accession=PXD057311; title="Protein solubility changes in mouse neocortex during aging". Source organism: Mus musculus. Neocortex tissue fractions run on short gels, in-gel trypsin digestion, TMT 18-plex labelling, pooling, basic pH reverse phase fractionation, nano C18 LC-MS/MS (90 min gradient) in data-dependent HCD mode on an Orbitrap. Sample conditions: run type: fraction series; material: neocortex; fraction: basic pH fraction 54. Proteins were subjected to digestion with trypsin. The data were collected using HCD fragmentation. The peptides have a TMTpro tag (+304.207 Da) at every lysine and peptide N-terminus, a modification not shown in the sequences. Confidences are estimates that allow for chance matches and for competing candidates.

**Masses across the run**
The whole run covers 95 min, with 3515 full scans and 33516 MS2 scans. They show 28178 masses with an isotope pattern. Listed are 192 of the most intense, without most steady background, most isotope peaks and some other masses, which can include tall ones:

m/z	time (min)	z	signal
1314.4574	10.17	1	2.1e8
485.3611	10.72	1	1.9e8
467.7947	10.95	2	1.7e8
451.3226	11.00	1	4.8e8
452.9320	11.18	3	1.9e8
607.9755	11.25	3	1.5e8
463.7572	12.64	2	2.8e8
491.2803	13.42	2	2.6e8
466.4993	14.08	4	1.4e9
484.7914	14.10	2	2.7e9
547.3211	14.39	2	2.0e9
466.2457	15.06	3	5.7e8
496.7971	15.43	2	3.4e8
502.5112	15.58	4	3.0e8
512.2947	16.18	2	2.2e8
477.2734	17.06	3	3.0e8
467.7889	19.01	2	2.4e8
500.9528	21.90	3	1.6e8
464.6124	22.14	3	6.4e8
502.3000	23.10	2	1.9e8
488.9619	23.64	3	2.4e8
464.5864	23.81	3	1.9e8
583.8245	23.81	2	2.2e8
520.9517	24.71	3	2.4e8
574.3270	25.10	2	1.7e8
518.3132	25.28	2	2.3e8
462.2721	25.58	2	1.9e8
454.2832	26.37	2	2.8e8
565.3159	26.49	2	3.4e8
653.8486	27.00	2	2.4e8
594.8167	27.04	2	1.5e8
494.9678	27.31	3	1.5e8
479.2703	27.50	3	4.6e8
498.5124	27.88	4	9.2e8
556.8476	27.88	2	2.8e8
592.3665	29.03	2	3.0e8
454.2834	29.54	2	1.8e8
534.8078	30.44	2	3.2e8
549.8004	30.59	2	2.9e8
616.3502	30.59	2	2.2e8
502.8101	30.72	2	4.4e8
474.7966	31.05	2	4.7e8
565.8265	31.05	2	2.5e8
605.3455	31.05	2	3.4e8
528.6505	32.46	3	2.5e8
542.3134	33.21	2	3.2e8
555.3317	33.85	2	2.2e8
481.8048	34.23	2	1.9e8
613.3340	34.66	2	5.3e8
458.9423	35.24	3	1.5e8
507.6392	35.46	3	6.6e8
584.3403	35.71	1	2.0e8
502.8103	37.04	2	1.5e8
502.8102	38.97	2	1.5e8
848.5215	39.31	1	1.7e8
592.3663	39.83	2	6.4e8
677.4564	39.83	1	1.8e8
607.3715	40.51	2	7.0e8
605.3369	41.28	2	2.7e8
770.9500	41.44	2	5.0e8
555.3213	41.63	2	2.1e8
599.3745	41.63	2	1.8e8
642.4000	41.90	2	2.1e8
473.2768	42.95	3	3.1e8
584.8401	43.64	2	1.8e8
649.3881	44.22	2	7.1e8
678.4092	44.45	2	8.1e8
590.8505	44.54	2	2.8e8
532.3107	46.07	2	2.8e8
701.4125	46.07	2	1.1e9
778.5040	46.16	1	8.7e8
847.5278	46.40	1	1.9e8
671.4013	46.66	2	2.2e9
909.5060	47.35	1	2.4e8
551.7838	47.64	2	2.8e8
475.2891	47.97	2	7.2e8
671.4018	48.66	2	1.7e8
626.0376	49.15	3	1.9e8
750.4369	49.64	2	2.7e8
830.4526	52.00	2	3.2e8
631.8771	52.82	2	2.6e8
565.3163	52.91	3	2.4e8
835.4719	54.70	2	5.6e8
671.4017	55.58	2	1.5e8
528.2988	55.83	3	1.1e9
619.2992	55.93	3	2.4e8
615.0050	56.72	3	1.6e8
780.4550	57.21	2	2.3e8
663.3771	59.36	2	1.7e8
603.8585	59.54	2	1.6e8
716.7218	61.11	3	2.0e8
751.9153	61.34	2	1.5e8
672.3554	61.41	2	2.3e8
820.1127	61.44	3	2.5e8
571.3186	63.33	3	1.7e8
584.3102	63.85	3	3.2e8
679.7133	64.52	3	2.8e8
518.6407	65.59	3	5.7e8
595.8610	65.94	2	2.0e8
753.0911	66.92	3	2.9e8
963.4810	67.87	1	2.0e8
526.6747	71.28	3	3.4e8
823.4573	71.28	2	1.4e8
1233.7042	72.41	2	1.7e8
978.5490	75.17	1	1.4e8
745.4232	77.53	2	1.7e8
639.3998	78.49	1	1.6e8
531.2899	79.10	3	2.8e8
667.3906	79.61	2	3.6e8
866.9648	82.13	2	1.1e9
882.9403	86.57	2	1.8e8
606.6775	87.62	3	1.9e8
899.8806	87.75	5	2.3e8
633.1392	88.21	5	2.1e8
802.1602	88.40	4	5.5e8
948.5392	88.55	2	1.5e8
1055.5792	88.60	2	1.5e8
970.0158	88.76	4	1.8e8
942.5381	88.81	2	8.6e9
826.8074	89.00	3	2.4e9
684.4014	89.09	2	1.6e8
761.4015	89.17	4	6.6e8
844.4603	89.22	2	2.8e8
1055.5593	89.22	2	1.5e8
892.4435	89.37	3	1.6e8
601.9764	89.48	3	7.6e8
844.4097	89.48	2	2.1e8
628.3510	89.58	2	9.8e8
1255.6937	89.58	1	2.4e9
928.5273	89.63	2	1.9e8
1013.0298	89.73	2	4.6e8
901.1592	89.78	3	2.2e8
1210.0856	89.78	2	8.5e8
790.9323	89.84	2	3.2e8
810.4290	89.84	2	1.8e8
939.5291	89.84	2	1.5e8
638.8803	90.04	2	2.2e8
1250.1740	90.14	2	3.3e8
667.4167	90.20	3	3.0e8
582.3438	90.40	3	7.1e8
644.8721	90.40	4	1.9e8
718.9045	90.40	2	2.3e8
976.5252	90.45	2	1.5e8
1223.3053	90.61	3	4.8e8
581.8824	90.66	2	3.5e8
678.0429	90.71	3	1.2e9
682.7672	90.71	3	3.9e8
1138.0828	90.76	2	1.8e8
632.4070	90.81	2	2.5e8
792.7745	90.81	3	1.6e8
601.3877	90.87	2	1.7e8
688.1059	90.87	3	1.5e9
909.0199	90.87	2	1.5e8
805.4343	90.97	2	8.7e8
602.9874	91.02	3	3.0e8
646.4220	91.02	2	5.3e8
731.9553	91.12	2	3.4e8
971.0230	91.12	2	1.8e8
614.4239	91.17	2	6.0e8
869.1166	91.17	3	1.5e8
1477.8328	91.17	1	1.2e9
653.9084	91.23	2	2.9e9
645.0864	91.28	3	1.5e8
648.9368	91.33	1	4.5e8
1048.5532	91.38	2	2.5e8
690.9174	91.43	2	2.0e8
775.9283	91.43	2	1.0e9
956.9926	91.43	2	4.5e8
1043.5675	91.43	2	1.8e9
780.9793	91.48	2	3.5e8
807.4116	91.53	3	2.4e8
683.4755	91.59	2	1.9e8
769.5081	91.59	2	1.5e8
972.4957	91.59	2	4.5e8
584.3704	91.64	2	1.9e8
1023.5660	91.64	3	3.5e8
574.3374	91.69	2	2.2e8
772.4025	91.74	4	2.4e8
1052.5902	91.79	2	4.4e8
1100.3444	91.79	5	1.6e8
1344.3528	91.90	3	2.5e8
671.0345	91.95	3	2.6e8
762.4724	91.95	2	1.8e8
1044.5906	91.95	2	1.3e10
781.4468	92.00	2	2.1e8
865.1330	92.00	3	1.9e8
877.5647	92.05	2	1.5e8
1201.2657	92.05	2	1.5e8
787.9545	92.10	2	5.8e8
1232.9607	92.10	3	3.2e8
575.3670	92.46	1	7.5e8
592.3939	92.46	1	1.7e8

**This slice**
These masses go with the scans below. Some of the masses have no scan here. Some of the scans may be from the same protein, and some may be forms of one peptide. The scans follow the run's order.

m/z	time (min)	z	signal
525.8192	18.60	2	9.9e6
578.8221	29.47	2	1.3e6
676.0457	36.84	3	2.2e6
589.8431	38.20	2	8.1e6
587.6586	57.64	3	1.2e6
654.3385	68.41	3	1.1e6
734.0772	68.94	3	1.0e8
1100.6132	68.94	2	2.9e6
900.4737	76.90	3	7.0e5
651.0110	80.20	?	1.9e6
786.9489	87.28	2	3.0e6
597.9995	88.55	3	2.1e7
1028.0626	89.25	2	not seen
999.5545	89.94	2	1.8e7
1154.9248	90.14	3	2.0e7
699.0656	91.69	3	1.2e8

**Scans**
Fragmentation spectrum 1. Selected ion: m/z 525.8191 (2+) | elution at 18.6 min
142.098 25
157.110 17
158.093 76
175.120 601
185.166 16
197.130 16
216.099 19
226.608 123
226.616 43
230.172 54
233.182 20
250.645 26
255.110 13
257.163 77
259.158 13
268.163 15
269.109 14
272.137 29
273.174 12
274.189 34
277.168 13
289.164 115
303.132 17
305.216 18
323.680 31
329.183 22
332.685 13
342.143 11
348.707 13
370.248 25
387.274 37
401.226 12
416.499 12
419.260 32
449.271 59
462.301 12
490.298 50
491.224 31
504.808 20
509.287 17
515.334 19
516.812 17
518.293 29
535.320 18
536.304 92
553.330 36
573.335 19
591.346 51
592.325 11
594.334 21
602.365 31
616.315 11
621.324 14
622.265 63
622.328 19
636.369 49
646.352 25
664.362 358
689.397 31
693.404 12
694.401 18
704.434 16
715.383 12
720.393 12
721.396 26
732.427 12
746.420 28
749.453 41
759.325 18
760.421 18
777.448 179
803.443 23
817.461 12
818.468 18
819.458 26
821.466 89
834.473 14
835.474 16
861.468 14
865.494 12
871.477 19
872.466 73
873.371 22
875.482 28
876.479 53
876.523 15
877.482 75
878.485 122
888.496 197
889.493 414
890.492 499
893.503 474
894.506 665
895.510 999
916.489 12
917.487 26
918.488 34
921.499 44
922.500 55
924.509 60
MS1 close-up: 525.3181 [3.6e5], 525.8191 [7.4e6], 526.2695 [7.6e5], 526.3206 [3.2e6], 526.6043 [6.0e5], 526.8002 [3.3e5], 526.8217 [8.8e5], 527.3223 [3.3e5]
ID: GSSQLVR
Certainty: very high
Protein: Delta-1-pyrroline-5-carboxylate synthase (Aldh18a1, Q9Z110)
Peaks accounted for:
m/z 175.120: y1
m/z 664.362: b4
m/z 777.448: b5
m/z 536.304: b3
m/z 257.163: y2-17
m/z 158.093: y1-17
m/z 449.271: b2
m/z 636.369: a4
m/z 749.453: a5
m/z 387.274: y3
m/z 274.189: y2
m/z 689.397: y6
m/z 602.365: y5
m/z 518.293: b3-18
m/z 646.352: b4-18
m/z 370.248: y3-17
m/z 329.183: internal SQL
m/z 515.334: y4
m/z 760.421: b5-17
m/z 305.216: tag ion
m/z 303.132: internal SSQ
m/z 516.812: parent-18(2+)
m/z 157.110: y1-18
m/z 876.523: b6

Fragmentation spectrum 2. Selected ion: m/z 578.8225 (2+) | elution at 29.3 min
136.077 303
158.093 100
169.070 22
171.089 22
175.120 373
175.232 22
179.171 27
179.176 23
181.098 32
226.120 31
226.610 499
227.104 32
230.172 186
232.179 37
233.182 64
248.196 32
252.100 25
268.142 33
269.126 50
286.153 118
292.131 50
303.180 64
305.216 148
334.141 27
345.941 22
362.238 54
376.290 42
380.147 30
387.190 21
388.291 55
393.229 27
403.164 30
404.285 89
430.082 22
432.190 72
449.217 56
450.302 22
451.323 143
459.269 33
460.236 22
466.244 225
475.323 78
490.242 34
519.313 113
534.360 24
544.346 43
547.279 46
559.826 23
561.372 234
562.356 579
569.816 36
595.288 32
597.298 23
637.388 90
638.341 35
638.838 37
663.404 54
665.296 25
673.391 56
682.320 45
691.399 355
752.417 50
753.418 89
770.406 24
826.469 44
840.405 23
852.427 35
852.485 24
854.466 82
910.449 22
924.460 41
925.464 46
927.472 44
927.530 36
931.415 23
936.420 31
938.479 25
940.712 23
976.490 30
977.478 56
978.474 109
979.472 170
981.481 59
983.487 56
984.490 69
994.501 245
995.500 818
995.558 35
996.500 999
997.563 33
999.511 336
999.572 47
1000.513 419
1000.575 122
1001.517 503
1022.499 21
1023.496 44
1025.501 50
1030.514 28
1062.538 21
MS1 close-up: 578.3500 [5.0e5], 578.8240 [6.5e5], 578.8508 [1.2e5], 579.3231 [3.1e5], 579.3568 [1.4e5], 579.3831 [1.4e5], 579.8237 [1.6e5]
ID: GLSEYQR
Certainty: very high
Protein: Nuclear protein MDM1 (Mdm1, Q9D067)
Peaks accounted for:
m/z 562.356: b3
m/z 175.120: y1
m/z 691.399: b4
m/z 136.077: imm. Y
m/z 466.244: y3
m/z 305.216: tag ion
m/z 286.153: y2-17
m/z 158.093: y1-17
m/z 854.466: b5
m/z 475.323: b2
m/z 303.180: y2
m/z 673.391: b4-18
m/z 449.217: y3-17
m/z 362.238: b1
m/z 663.404: a4
m/z 682.320: y5
m/z 826.469: a5
m/z 544.346: b3-18
m/z 569.816: parent-18(2+)
m/z 595.288: y4
m/z 380.147: internal SEY
m/z 665.296: y5-17
m/z 534.360: a3

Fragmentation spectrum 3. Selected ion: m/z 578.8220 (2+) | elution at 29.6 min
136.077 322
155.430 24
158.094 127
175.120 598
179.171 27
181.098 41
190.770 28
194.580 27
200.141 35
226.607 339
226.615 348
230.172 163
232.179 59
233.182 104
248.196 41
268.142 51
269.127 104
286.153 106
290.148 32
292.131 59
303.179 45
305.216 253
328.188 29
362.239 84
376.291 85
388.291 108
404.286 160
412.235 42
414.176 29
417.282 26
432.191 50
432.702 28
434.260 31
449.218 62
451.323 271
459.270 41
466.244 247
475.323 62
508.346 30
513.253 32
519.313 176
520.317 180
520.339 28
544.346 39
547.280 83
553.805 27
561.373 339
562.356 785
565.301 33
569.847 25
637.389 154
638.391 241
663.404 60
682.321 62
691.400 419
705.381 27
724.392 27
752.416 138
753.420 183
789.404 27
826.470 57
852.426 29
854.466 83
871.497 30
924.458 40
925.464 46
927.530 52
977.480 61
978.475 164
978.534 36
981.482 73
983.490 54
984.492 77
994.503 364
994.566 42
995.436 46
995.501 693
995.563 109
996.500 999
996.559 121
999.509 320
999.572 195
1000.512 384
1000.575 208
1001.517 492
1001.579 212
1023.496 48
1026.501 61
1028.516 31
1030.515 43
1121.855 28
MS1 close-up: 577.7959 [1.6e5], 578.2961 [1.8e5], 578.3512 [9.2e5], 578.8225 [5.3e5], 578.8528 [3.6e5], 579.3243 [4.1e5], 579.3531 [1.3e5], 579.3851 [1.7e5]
Same precursor as scan 2 and at about the same time. Shared peaks include that scan's b2, b3, b4, b5, y1, y2, y3 and y5.
ID: GLSEYQR
Certainty: very high
Protein: Nuclear protein MDM1 (Mdm1, Q9D067)
Peaks accounted for:
m/z 562.356: b3
m/z 175.120: y1
m/z 691.400: b4
m/z 136.077: imm. Y
m/z 305.216: tag ion
m/z 466.244: y3
m/z 158.094: y1-17
m/z 286.153: y2-17
m/z 362.239: b1
m/z 854.466: b5
m/z 449.218: y3-17
m/z 682.321: y5
m/z 475.323: b2
m/z 663.404: a4
m/z 826.470: a5
m/z 303.179: y2
m/z 544.346: b3-18

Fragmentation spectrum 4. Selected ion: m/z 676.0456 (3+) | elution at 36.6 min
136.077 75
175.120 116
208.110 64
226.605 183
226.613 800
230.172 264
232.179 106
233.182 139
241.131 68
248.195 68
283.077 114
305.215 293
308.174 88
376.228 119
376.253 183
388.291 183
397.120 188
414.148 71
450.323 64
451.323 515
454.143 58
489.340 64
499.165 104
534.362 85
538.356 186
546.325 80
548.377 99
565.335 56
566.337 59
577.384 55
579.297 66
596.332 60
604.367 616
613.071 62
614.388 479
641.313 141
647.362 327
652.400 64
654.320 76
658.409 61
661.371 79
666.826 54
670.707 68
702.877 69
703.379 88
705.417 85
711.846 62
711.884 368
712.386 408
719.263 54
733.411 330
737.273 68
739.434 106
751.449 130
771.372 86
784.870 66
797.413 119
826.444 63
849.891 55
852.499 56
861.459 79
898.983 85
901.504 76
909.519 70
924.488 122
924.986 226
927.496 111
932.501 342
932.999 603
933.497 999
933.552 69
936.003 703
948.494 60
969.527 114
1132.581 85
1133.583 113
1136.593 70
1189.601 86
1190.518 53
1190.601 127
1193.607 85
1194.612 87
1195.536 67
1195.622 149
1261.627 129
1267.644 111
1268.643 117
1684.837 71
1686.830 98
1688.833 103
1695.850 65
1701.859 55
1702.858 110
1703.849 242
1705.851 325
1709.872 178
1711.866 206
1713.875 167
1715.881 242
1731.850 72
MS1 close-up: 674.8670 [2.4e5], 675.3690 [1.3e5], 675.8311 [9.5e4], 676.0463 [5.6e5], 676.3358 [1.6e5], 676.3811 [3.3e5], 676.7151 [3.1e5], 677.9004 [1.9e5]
ID: ALDEPARTESNSK
Certainty: very high
Protein: Muscular LMNA-interacting protein (Mlip, Q5FW52)
Peaks accounted for:
m/z 604.367: b3
m/z 451.323: y1
m/z 712.386: y10(2+) isotope
m/z 711.884: y10(2+)
m/z 733.411: b4
m/z 647.362: y9(2+)
m/z 305.215: tag ion
m/z 538.356: y2
m/z 376.253: b1
m/z 969.527: y6
m/z 739.434: y4
m/z 703.379: y10-18(2+) isotope
m/z 705.417: a4
m/z 901.504: b6
m/z 702.877: y10-18(2+)
m/z 652.400: y3
m/z 489.340: b2

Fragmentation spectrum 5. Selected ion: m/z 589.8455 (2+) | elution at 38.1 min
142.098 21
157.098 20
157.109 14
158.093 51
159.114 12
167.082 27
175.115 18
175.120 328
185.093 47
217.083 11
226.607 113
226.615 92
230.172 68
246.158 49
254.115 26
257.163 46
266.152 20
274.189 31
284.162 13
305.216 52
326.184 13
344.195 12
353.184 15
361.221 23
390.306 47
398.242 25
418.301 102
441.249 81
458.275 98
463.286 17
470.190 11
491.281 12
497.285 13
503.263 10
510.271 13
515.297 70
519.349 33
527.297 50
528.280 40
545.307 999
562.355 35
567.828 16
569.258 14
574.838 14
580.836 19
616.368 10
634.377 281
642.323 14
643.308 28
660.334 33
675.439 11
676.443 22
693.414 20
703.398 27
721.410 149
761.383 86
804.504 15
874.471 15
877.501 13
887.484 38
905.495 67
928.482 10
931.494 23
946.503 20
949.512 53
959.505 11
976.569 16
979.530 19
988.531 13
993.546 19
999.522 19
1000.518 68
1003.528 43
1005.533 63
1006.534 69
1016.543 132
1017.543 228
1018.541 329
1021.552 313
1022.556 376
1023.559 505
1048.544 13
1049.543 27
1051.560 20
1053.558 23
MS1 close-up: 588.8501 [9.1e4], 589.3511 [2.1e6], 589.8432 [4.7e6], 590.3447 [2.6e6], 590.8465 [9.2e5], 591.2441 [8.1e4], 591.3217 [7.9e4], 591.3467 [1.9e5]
ID: ITDSPSVR
Certainty: very high
Protein: Ankyrin-1 (Ank1, Q02357)
Peaks accounted for:
m/z 545.307: y5
m/z 175.120: y1
m/z 634.377: b3
m/z 721.410: b4
m/z 418.301: b1
m/z 458.275: y4
m/z 761.383: y7
m/z 441.249: y4-17
m/z 905.495: b6
m/z 305.216: tag ion
m/z 158.093: y1-17
m/z 527.297: y5-18
m/z 390.306: a1
m/z 185.093: internal SP
m/z 257.163: y2-17
m/z 528.280: y5-17
m/z 887.484: b6-18
m/z 519.349: b2
m/z 660.334: y6
m/z 274.189: y2
m/z 643.308: y6-17
m/z 167.082: internal SP-18
m/z 703.398: b4-18
m/z 361.221: y3
m/z 266.152: internal PSV-18
m/z 693.414: a4
m/z 157.098: internal SP-28
m/z 580.836: parent-18(2+)
m/z 642.323: y6-18
m/z 157.109: y1-18
m/z 877.501: a6
m/z 284.162: internal PSV
m/z 344.195: y3-17
m/z 217.083: internal TD
m/z 616.368: b3-18

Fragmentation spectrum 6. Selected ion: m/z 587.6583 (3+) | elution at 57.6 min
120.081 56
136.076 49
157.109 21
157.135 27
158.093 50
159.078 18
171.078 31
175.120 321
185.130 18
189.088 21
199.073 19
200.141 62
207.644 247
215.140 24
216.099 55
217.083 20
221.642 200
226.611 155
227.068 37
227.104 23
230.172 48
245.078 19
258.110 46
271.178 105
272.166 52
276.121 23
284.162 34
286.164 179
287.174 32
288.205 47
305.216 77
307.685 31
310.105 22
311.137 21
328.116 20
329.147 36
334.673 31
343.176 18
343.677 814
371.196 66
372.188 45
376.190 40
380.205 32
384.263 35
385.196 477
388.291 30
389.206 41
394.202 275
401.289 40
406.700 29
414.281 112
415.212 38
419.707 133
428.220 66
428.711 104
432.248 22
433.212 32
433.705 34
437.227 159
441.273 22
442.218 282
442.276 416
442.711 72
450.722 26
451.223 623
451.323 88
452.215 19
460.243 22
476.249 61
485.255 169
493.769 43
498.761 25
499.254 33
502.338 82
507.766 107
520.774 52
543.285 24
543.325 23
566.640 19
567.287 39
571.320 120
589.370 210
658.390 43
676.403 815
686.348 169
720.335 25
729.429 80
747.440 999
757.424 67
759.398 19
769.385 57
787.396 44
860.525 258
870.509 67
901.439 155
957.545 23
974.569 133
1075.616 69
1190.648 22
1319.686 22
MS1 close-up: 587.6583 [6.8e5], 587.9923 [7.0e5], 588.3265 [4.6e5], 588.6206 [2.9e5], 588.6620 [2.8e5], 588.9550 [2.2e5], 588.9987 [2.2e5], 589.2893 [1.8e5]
ID: HEDTNLASSTLLR
Certainty: low
Other contenders: HEDTNLASSTILR [low]
I/L variants: identical fragment masses.
Protein: Arrestin-C (Arr3, Q9EQP6) (or a close relative)
Peaks accounted for, taking the likeliest candidate:
m/z 747.440: y7
m/z 676.403: y6
m/z 343.677: b3(2+)
m/z 451.223: b5(2+)
m/z 385.196: b4-18(2+)
m/z 442.276: b1
m/z 175.120: y1
m/z 442.218: b5-18(2+)
m/z 394.202: b4(2+)
m/z 860.525: y8
m/z 589.370: y5
m/z 221.642: b1(2+)
m/z 286.164: b2(2+)
m/z 686.348: b3
m/z 901.439: b5
m/z 974.569: y9
m/z 571.320: b2
m/z 414.281: a1
m/z 507.766: b6(2+)
m/z 271.178: y2-17
m/z 502.338: y4
m/z 729.429: y7-18
m/z 305.216: tag ion
m/z 442.711: b5-17(2+)
m/z 1075.616: y10
m/z 769.385: b4-18
m/z 216.099: internal TN
m/z 158.093: y1-17
m/z 288.205: y2
m/z 258.110: internal SST-18
m/z 787.396: b4
m/z 658.390: y6-18
m/z 389.206: internal SSTL
m/z 401.289: y3
m/z 227.068: internal ED-18
m/z 384.263: y3-17
m/z 499.254: b6-17(2+)
m/z 171.078: internal ST-18
m/z 334.673: b3-18(2+)
m/z 157.135: internal LA-28
m/z 498.761: b6-18(2+)
m/z 215.140: internal TL
m/z 543.285: b7(2+)
m/z 543.325: a2
m/z 957.545: y9-17
m/z 276.121: internal SST
m/z 1190.648: y11
m/z 1319.686: y12
m/z 189.088: internal ST
m/z 157.109: y1-18
m/z 217.083: internal DT
m/z 759.398: a4
m/z 199.073: internal DT-18
m/z 245.078: internal ED
m/z 185.130: internal LA
m/z 159.078: internal AS

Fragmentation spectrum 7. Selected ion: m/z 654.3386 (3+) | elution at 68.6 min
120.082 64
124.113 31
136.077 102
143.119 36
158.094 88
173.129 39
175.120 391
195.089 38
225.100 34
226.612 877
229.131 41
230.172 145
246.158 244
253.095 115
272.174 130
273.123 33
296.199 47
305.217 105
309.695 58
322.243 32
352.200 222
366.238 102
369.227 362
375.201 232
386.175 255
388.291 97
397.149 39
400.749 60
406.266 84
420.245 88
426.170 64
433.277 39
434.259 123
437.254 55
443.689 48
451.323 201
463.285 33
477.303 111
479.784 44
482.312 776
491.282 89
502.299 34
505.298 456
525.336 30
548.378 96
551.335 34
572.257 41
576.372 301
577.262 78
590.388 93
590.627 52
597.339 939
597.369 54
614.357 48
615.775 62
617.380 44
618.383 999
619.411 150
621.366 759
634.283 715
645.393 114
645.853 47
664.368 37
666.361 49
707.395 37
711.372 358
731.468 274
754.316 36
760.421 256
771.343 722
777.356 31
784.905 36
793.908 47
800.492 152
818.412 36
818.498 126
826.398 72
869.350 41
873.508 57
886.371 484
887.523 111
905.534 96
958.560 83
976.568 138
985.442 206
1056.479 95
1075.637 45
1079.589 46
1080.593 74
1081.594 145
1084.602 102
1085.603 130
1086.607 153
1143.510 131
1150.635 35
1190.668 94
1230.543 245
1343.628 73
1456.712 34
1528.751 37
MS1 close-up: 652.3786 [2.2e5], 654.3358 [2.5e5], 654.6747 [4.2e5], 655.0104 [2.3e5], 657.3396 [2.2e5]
ID: EALLSSAVDHGSDEAR
Certainty: very high
Protein: T-complex protein 1 subunit beta (Cct2, P80314)
Peaks accounted for:
m/z 618.383: b3
m/z 771.343: y7
m/z 634.283: y6
m/z 886.371: y8
m/z 505.298: b2
m/z 175.120: y1
m/z 731.468: b4
m/z 386.175: y7(2+)
m/z 1230.543: y12
m/z 246.158: y2
m/z 375.201: y3
m/z 985.442: y9
m/z 800.492: b5-18
m/z 976.568: b7
m/z 1143.510: y11
m/z 818.498: b5
m/z 434.259: b1
m/z 253.095: internal DH
m/z 887.523: b6-18
m/z 477.303: a2
m/z 305.217: tag ion
m/z 905.534: b6
m/z 1056.479: y10
m/z 1190.668: b9
m/z 590.388: a3
m/z 158.094: y1-17
m/z 406.266: a1
m/z 958.560: b7-18
m/z 577.262: y5
m/z 1343.628: y13
m/z 615.775: y12(2+)
m/z 443.689: y8(2+)
m/z 793.908: b13(2+)
m/z 1075.637: b8
m/z 869.350: y8-17
m/z 229.131: y2-17
m/z 572.257: y11(2+)
m/z 397.149: internal DHGS
m/z 195.089: internal HG
m/z 664.368: b10(2+)
m/z 784.905: b13-18(2+)
m/z 754.316: y7-17
m/z 1456.712: y14
m/z 225.100: internal DH-28

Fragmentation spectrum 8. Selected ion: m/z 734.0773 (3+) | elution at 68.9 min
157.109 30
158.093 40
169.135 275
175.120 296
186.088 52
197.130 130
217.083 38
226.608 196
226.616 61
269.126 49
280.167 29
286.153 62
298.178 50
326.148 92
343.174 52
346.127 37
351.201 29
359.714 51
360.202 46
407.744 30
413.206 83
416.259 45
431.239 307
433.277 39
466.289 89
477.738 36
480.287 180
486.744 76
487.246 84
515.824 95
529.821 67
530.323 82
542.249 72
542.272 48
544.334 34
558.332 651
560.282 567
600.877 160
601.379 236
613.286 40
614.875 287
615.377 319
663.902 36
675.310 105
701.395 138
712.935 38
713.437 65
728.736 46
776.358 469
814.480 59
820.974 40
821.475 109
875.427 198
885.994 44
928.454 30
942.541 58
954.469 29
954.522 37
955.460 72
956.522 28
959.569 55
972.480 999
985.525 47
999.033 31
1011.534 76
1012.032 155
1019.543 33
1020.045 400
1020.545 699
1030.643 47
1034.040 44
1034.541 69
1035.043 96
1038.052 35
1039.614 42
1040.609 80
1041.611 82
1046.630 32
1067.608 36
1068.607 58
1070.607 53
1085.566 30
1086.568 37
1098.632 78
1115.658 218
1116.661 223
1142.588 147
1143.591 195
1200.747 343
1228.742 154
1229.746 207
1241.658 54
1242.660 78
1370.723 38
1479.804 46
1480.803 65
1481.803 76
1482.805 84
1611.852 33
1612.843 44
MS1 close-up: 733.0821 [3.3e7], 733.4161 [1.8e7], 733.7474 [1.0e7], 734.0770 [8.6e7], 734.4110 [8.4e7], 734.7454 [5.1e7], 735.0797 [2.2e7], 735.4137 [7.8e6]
ID: QRELQVGIPVTDEAGQR
Certainty: very high
Protein: Sideroflexin-3 (Sfxn3, Q91V61)
Peaks accounted for:
m/z 972.480: y9
m/z 558.332: b7(2+)
m/z 560.282: y5
m/z 776.358: y7
m/z 1200.747: a8
m/z 615.377: b8(2+) isotope
m/z 431.239: y4
m/z 175.120: y1
m/z 614.875: b8(2+)
m/z 169.135: internal PV-28
m/z 1116.661: b7 isotope
m/z 1115.658: b7
m/z 1229.746: b8 isotope
m/z 875.427: y8
m/z 1143.591: y11 isotope
m/z 480.287: b5(2+)
m/z 1228.742: b8
m/z 1142.588: y11
m/z 701.395: b3-17
m/z 197.130: internal PV
m/z 675.310: y6
m/z 487.246: y9(2+) isotope
m/z 1482.805: y14
m/z 413.206: internal PVTD
m/z 530.323: b6(2+) isotope
m/z 1041.611: b6-17
m/z 1098.632: b7-17
m/z 1242.660: y12 isotope
m/z 486.744: y9(2+)
m/z 542.249: internal PVTDE
m/z 955.460: y9-17
m/z 529.821: b6(2+)
m/z 713.437: b10(2+) isotope
m/z 286.153: y2-17
m/z 814.480: b4-17
m/z 942.541: b5-17
m/z 959.569: b5
m/z 1241.658: y12
m/z 343.174: y3-17
m/z 186.088: internal GQ
m/z 359.714: b3(2+)
m/z 298.178: internal PVT
m/z 542.272: y5-18
m/z 360.202: y3
m/z 416.259: b4(2+)
m/z 1612.843: y15 isotope
m/z 158.093: y1-17
m/z 613.286: internal PVTDEA
m/z 820.974: b12(2+)
m/z 433.277: b1
m/z 712.935: b10(2+)
m/z 217.083: internal TD
m/z 346.127: internal TDE
m/z 1086.568: y10 isotope
m/z 477.738: y9-18(2+)
m/z 1611.852: y15
m/z 1085.566: y10
m/z 157.109: y1-18
m/z 407.744: b4-17(2+)
m/z 954.469: y9-18
m/z 351.201: b3-17(2+)
m/z 280.167: internal PVT-18

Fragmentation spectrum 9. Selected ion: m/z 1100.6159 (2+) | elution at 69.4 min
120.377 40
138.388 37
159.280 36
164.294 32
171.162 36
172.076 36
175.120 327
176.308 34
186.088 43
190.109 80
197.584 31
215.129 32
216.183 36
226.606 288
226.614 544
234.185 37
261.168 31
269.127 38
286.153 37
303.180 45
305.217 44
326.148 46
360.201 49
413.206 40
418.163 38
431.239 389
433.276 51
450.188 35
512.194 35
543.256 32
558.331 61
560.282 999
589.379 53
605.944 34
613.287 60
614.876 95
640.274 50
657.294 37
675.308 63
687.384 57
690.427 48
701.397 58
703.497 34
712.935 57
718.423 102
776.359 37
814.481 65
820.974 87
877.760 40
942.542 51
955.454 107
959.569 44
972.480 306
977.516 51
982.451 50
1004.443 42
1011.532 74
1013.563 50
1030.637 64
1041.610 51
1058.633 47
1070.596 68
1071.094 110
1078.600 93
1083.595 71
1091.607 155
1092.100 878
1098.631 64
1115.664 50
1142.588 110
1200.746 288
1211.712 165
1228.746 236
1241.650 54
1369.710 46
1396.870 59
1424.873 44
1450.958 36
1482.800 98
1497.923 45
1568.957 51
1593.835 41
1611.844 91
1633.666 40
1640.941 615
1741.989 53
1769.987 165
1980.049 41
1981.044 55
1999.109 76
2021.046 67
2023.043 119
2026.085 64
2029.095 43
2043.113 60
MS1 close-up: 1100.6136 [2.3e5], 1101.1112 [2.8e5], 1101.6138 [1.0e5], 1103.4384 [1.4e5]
The same neutral mass as scan 8, in a different charge state. Shared peaks include scan 8's y5, y6, y7, y9, y11, y12, y14 and y15.
ID: QRELQVGIPVTDEAGQR
Certainty: very high
Protein: Sideroflexin-3 (Sfxn3, Q91V61)
Peaks accounted for:
m/z 560.282: y5
m/z 1092.100: parent-17(2+)
m/z 1640.941: b12
m/z 431.239: y4
m/z 175.120: y1
m/z 972.480: y9
m/z 1200.746: a8
m/z 1228.746: b8
m/z 1769.987: b13
m/z 1211.712: b8-17
m/z 1091.607: parent-18(2+)
m/z 1142.588: y11
m/z 955.454: y9-17
m/z 718.423: b3
m/z 1482.800: y14
m/z 614.876: b8(2+)
m/z 1611.844: y15
m/z 820.974: b12(2+)
m/z 814.481: b4-17
m/z 1030.637: a6
m/z 1098.631: b7-17
m/z 2026.085: b16
m/z 675.308: y6
m/z 613.287: internal PVTDEA
m/z 1396.870: a10
m/z 701.397: b3-17
m/z 712.935: b10(2+)
m/z 1241.650: y12
m/z 589.379: b2
m/z 1741.989: a13
m/z 433.276: b1
m/z 1041.610: b6-17
m/z 942.542: b5-17
m/z 1115.664: b7
m/z 1013.563: b16(2+)
m/z 360.201: y3
m/z 690.427: a3
m/z 1058.633: b6
m/z 1369.710: y13
m/z 303.180: y2
m/z 959.569: b5
m/z 305.217: tag ion
m/z 1424.873: b10
m/z 186.088: internal GQ
m/z 1593.835: y15-18
m/z 413.206: internal PVTD
m/z 776.359: y7
m/z 286.153: y2-17
m/z 657.294: y6-18
m/z 543.256: y5-17

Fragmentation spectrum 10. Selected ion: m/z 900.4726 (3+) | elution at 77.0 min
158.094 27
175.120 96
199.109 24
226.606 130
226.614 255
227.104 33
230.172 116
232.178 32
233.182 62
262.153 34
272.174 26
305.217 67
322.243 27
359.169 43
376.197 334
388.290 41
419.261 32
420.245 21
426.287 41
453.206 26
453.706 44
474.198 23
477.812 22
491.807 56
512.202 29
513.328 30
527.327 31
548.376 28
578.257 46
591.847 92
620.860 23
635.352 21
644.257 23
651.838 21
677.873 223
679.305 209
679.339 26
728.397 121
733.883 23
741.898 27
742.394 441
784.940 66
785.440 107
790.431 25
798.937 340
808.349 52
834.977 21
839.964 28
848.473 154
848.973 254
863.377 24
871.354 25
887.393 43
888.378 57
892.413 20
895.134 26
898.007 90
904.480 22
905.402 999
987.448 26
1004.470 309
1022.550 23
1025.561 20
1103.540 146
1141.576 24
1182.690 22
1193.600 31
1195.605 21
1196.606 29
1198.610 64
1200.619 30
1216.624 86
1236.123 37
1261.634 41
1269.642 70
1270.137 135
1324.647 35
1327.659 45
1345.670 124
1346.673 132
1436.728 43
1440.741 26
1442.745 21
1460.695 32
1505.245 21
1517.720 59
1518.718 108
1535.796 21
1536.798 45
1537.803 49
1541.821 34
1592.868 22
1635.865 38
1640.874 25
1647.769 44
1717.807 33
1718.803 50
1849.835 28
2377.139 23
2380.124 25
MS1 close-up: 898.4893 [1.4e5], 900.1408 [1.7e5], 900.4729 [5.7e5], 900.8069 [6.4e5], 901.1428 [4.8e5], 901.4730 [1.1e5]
ID: NKMAEGDELVVPETSDNSR
Certainty: very high
Protein: Serine/threonine-protein kinase MRCK alpha (Cdc42bpa, Q3UU96)
Peaks accounted for:
m/z 905.402: y8
m/z 742.394: b8(2+)
m/z 798.937: b9(2+)
m/z 376.197: y3
m/z 1004.470: y9
m/z 848.973: b10(2+) isotope
m/z 677.873: b7(2+)
m/z 679.305: y6
m/z 848.473: b10(2+)
m/z 1103.540: y10
m/z 1346.673: y12 isotope
m/z 1345.670: y12
m/z 1518.718: y14 isotope
m/z 175.120: y1
m/z 591.847: b5(2+)
m/z 898.007: b11(2+)
m/z 1216.624: y11
m/z 305.217: tag ion
m/z 1198.610: y11-18
m/z 1517.720: y14
m/z 888.378: y8-17
m/z 491.807: b3(2+)
m/z 808.349: y7
m/z 1718.803: y16 isotope
m/z 578.257: y5
m/z 1327.659: y12-18
m/z 359.169: y3-17
m/z 887.393: y8-18
m/z 426.287: b2(2+)
m/z 262.153: y2
m/z 227.104: internal PE
m/z 1717.807: y16
m/z 1460.695: y13
m/z 419.261: b1
m/z 527.327: b4(2+)
m/z 839.964: b10-17(2+)
m/z 158.094: y1-17
m/z 453.206: y8(2+)
m/z 987.448: y9-17
m/z 790.431: b9-17(2+)
m/z 199.109: internal PE-28
m/z 644.257: internal PETSDN
m/z 733.883: b8-17(2+)
m/z 474.198: y4-17
m/z 1182.690: b5

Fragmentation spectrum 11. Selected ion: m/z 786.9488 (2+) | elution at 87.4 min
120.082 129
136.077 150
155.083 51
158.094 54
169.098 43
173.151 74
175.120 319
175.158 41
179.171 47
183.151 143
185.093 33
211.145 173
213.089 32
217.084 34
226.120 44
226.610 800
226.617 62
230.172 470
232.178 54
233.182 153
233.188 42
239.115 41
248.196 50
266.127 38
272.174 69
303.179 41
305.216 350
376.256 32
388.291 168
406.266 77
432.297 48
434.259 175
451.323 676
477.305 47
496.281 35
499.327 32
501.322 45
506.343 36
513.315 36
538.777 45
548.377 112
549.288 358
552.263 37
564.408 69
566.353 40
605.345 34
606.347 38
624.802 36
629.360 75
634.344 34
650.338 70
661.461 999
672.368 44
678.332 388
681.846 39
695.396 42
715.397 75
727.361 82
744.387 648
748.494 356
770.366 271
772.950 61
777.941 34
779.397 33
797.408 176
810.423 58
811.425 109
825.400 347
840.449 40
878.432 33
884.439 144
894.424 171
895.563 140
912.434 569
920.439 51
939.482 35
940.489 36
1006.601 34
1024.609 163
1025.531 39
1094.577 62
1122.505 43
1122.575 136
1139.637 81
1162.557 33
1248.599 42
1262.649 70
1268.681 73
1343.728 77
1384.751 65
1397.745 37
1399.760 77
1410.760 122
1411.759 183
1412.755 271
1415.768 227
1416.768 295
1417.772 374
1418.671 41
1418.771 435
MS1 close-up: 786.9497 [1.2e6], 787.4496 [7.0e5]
ID: EDEFSPLK
Certainty: very high
Protein: UDP-N-acetylhexosamine pyrophosphorylase (Uap1, Q91YN5)
Peaks accounted for:
m/z 661.461: y3
m/z 451.323: y1
m/z 912.434: b5
m/z 678.332: b3
m/z 549.288: b2
m/z 748.494: y4
m/z 305.216: tag ion
m/z 825.400: b4
m/z 797.408: a4
m/z 434.259: b1
m/z 894.424: b5-18
m/z 1024.609: y6
m/z 884.439: a5
m/z 895.563: y5
m/z 1122.575: b7
m/z 120.082: imm. F
m/z 1139.637: y7
m/z 406.266: a1
m/z 650.338: a3
m/z 564.408: y2
m/z 1094.577: a7
m/z 1006.601: y6-18
m/z 777.941: parent-18(2+)

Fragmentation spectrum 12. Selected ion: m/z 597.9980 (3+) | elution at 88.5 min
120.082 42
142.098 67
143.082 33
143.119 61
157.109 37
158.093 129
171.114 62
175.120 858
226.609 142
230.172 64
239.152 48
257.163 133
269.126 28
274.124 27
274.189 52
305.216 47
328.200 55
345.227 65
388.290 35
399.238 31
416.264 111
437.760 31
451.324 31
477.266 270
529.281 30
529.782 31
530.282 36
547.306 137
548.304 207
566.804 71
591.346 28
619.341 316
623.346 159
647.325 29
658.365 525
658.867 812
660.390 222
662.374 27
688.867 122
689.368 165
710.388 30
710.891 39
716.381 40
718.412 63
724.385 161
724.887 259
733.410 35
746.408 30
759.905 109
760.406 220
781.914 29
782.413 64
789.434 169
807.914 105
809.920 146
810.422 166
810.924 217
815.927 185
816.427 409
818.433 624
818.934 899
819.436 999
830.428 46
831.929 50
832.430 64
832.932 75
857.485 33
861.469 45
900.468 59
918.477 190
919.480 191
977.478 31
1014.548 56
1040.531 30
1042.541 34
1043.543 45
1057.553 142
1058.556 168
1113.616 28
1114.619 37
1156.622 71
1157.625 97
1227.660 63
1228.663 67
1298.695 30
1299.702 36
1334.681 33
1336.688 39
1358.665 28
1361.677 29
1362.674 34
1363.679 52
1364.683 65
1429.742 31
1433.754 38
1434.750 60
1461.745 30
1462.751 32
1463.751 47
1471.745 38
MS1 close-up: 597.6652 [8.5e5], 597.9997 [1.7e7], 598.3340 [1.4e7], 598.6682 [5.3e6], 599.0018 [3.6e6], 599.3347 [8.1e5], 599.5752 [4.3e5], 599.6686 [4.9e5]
ID: GDAAVREELMAAVR
Certainty: very high
Protein: 26S proteasome non-ATPase regulatory subunit 6 (Psmd6, Q99JI4)
Peaks accounted for:
m/z 175.120: y1
m/z 658.867: y12(2+) isotope
m/z 658.365: y12(2+)
m/z 619.341: b4
m/z 477.266: b2
m/z 724.887: b11(2+) isotope
m/z 660.390: y6
m/z 548.304: b3
m/z 919.480: y8 isotope
m/z 918.477: y8
m/z 789.434: y7
m/z 1058.556: y9-17 isotope
m/z 689.368: b10(2+) isotope
m/z 724.385: b11(2+)
m/z 623.346: b9(2+)
m/z 1057.553: y9-17
m/z 547.306: y5
m/z 257.163: y2-17
m/z 158.093: y1-17
m/z 688.867: b10(2+)
m/z 416.264: y4
m/z 759.905: b12(2+)
m/z 1157.625: y10-17 isotope
m/z 566.804: b8(2+)
m/z 1156.622: y10-17
m/z 1228.663: b9-17
m/z 345.227: y3
m/z 718.412: b5
m/z 900.468: y8-18
m/z 328.200: y3-17
m/z 274.189: y2
m/z 305.216: tag ion
m/z 157.109: y1-18
m/z 530.282: y5-17
m/z 1299.702: y12-17 isotope
m/z 857.485: b6-17
m/z 399.238: y4-17
m/z 529.782: y9-17(2+) isotope
m/z 1429.742: b11-18
m/z 437.760: b6(2+)
m/z 1298.695: y12-17
m/z 529.281: y9-17(2+)
m/z 591.346: a4
m/z 274.124: internal MAA

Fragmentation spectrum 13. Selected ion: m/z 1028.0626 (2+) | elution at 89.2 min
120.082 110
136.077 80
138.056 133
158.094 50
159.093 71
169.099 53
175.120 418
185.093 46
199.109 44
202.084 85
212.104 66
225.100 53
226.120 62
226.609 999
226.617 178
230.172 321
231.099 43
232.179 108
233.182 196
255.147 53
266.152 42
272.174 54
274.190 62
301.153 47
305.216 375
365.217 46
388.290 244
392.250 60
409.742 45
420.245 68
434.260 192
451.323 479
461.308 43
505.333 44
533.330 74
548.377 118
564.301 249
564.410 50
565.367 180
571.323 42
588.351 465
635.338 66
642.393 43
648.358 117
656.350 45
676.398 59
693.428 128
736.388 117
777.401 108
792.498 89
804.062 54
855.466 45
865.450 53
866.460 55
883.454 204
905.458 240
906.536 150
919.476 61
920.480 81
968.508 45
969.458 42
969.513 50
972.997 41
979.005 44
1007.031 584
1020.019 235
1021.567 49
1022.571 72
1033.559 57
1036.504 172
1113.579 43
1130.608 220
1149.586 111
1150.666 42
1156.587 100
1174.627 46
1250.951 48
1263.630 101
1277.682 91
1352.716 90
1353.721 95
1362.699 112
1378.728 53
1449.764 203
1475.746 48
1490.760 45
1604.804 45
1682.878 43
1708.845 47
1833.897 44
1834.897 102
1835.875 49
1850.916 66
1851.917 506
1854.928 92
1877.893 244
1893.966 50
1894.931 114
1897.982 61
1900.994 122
ID: EVDEQMLNVQNK
Certainty: very high
Protein: Tubulin beta-4B chain (Tubb4b, P68372) (or a close relative)
Peaks accounted for:
m/z 451.323: y1
m/z 305.216: tag ion
m/z 905.458: b5
m/z 434.260: b1
m/z 565.367: y2
m/z 1036.504: b6
m/z 906.536: y5
m/z 693.428: y3
m/z 648.358: b3
m/z 1362.699: b9
m/z 1149.586: b7
m/z 777.401: b4
m/z 1263.630: b8
m/z 792.498: y4
m/z 533.330: b2
m/z 676.398: y3-17
m/z 1604.804: b11
m/z 1490.760: b10
m/z 505.333: a2
m/z 1150.666: y7

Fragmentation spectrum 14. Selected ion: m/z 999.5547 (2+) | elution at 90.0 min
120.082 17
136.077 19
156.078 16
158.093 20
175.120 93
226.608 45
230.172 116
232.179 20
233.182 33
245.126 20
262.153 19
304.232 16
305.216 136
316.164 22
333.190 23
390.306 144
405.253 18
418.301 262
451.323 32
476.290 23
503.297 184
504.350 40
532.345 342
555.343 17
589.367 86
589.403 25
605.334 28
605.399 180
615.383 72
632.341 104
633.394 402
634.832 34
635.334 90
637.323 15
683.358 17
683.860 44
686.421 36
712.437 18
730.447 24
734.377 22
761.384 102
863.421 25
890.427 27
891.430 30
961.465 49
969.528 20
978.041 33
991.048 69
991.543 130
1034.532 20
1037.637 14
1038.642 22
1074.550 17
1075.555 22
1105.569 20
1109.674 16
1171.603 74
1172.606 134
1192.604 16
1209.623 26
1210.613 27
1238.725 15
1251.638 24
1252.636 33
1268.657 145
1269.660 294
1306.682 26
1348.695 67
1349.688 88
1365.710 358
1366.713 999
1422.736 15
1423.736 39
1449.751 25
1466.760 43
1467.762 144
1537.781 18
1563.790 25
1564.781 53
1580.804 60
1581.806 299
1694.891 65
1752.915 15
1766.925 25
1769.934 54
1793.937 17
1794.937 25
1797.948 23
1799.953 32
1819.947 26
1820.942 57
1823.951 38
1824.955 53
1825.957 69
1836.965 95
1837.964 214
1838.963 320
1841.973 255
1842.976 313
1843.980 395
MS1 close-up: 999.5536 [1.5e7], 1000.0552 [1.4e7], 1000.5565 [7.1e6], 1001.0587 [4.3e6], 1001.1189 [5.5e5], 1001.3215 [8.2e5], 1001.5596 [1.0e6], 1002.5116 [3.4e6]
ID: LNTPPPLAEEEGLASR
Certainty: very high
Protein: Ankyrin-1 (Ank1, Q02357)
Peaks accounted for:
m/z 633.394: b3
m/z 1365.710: y13
m/z 532.345: b2
m/z 418.301: b1
m/z 503.297: y5
m/z 605.399: a3
m/z 1268.657: y12
m/z 390.306: a1
m/z 305.216: tag ion
m/z 991.543: parent-17(2+) isotope
m/z 632.341: y6
m/z 761.384: y7
m/z 175.120: y1
m/z 1349.688: y13-17 isotope
m/z 1171.603: y11
m/z 615.383: b3-18
m/z 991.048: parent-17(2+)
m/z 1348.695: y13-17
m/z 1580.804: y15
m/z 961.465: y9
m/z 1466.760: y14
m/z 504.350: a2
m/z 634.832: y12(2+)
m/z 1252.636: y12-17 isotope
m/z 891.430: y8 isotope
m/z 605.334: internal PPPLAE
m/z 890.427: y8
m/z 1563.790: y15-17
m/z 1251.638: y12-17
m/z 730.447: b4
m/z 333.190: y3
m/z 476.290: internal PPPLA
m/z 316.164: y3-17
m/z 1075.555: y10 isotope
m/z 158.093: y1-17
m/z 245.126: y2-17
m/z 262.153: y2
m/z 712.437: b4-18
m/z 405.253: internal PPPL
m/z 683.358: y13(2+)
m/z 1074.550: y10
m/z 637.323: internal PPLAEE
m/z 1037.637: b7

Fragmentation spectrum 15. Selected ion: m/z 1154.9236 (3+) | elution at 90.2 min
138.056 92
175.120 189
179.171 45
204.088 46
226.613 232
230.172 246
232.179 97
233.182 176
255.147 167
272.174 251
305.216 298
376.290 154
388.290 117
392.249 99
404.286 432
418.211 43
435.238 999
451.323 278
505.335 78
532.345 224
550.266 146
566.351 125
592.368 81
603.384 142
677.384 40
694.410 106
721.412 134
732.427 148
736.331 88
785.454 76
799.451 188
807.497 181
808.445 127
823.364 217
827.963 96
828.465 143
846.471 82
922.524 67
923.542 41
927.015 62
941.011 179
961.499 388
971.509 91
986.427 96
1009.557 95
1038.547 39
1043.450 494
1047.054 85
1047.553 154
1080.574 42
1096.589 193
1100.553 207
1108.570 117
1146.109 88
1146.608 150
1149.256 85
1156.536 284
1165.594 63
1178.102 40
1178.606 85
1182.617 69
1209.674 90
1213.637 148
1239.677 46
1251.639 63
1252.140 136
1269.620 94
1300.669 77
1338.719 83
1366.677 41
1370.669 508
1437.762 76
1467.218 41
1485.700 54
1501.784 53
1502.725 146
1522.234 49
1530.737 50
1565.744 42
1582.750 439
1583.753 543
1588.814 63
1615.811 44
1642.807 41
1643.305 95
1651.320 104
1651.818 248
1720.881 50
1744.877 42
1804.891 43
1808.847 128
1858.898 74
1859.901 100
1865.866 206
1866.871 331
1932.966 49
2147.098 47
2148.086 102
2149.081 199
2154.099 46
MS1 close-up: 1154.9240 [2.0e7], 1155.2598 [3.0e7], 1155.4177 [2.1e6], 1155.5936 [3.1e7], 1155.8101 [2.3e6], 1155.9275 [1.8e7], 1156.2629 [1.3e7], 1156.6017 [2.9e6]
ID: VQAENDFGKGPEPDTIIGYSGEDYPR
Certainty: very high
Protein: Neurofascin (Nfasc, A0A087WPX3)
Peaks accounted for:
m/z 435.238: y3
m/z 1583.753: y14 isotope
m/z 1370.669: y12
m/z 1043.450: y9
m/z 1582.750: y14
m/z 404.286: b1
m/z 961.499: b6
m/z 1866.871: y17 isotope
m/z 305.216: tag ion
m/z 1156.536: y10
m/z 272.174: y2
m/z 532.345: b2
m/z 823.364: y7
m/z 1865.866: y17
m/z 175.120: y1
m/z 799.451: b9(2+)
m/z 941.011: b12(2+)
m/z 255.147: y2-17
m/z 1047.553: b14(2+) isotope
m/z 376.290: a1
m/z 732.427: b4
m/z 550.266: y4
m/z 828.465: b5-18
m/z 603.384: b3
m/z 1252.140: y20(2+) isotope
m/z 1808.847: y16
m/z 1108.570: b7
m/z 827.963: b10(2+)
m/z 986.427: y8
m/z 1269.620: y11
m/z 736.331: y6
m/z 1178.606: y19(2+) isotope
m/z 1047.054: b14(2+)
m/z 1149.256: parent-17(3+)
m/z 846.471: b5
m/z 1251.639: y20(2+)
m/z 1165.594: b8
m/z 1485.700: y13
m/z 418.211: y3-17
m/z 1080.574: a7
m/z 1178.102: y19(2+)
m/z 1038.547: b14-17(2+)

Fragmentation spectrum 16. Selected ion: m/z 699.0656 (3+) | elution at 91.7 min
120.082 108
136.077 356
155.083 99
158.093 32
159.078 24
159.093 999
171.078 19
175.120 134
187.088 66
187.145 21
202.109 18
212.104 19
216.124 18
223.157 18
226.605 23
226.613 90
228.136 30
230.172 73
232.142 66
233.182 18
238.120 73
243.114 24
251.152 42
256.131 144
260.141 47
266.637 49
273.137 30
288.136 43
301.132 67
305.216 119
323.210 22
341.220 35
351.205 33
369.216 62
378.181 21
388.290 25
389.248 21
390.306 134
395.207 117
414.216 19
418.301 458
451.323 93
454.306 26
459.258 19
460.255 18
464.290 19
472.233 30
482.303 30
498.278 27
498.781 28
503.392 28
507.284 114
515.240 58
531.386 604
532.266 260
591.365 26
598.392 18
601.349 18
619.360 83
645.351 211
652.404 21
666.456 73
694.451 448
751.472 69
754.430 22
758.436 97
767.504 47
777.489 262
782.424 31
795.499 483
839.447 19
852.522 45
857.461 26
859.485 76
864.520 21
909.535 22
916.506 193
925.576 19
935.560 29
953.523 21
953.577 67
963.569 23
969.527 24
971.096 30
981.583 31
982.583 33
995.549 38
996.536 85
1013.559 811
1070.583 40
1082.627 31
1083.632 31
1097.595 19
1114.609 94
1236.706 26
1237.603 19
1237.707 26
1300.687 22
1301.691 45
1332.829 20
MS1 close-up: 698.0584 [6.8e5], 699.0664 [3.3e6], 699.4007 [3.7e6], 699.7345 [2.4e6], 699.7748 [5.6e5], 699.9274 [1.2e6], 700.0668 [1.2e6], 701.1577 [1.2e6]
ID: ILYTWTPGTLLHYGR
Certainty: very high
Protein: Synaptojanin-1 (Synj1, Q8CHC4)
Peaks accounted for:
m/z 159.093: imm. W
m/z 1013.559: y9
m/z 531.386: b2
m/z 795.499: b4
m/z 418.301: b1
m/z 694.451: b3
m/z 136.077: imm. Y
m/z 777.489: b4-18
m/z 532.266: y4
m/z 645.351: y5
m/z 916.506: y8
m/z 256.131: internal TPG
m/z 175.120: y1
m/z 390.306: a1
m/z 305.216: tag ion
m/z 395.207: y3
m/z 507.284: y9(2+)
m/z 155.083: internal PG
m/z 758.436: y6
m/z 1114.609: y10
m/z 996.536: y9-17
m/z 619.360: internal PGTLLH
m/z 859.485: y7
m/z 666.456: a3
m/z 238.120: internal TPG-18
m/z 301.132: internal HY
m/z 232.142: y2
m/z 369.216: internal PGTL
m/z 515.240: y4-17
m/z 266.637: y4(2+)
m/z 260.141: internal TW-28
m/z 767.504: a4
m/z 288.136: internal TW
m/z 251.152: internal LH
m/z 995.549: y9-18
m/z 982.583: b5 isotope
m/z 158.093: y1-17
m/z 981.583: b5
m/z 1083.632: b6 isotope
m/z 1082.627: b6
m/z 482.303: internal PGTLL
m/z 273.137: internal HY-28
m/z 503.392: a2
m/z 498.781: y9-18(2+) isotope
m/z 498.278: y9-18(2+)
m/z 1237.707: b8 isotope
m/z 1236.706: b8
m/z 159.078: internal GT
m/z 963.569: b5-18
m/z 1300.687: y11
m/z 378.181: y3-17
m/z 414.216: internal LHY
m/z 839.447: y14(2+)
m/z 223.157: internal LH-28

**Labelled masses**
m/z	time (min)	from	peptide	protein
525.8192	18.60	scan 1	GSSQLVR	Aldh18a1
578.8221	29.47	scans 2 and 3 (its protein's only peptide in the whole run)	GLSEYQR	Mdm1 (rests on one peptide)
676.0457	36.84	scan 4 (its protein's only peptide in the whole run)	ALDEPARTESNSK	Mlip (rests on one peptide)
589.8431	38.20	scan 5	ITDSPSVR	Ank1
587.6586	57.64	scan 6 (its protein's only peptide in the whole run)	HEDTNLASSTLLR (I or L uncertain)	Arr3 (or a close relative) (rests on one peptide)
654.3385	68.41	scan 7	EALLSSAVDHGSDEAR	Cct2
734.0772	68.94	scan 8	QRELQVGIPVTDEAGQR	Sfxn3
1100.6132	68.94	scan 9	QRELQVGIPVTDEAGQR	Sfxn3
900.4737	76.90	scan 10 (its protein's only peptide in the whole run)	NKMAEGDELVVPETSDNSR	Cdc42bpa (rests on one peptide)
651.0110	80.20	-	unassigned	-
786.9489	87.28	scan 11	EDEFSPLK	Uap1
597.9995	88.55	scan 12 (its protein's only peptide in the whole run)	GDAAVREELMAAVR	Psmd6 (rests on one peptide)
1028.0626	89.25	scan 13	EVDEQMLNVQNK	Tubb4b (or a close relative)
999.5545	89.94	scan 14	LNTPPPLAEEEGLASR	Ank1
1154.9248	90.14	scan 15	VQAENDFGKGPEPDTIIGYSGEDYPR	Nfasc
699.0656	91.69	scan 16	ILYTWTPGTLLHYGR	Synj1

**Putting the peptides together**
- Scans 5 and 14: 2 peptides of Ankyrin-1 (Ank1, Q02357). These scans cover residues 955-970 and 1672-1679 of its 1862 residues.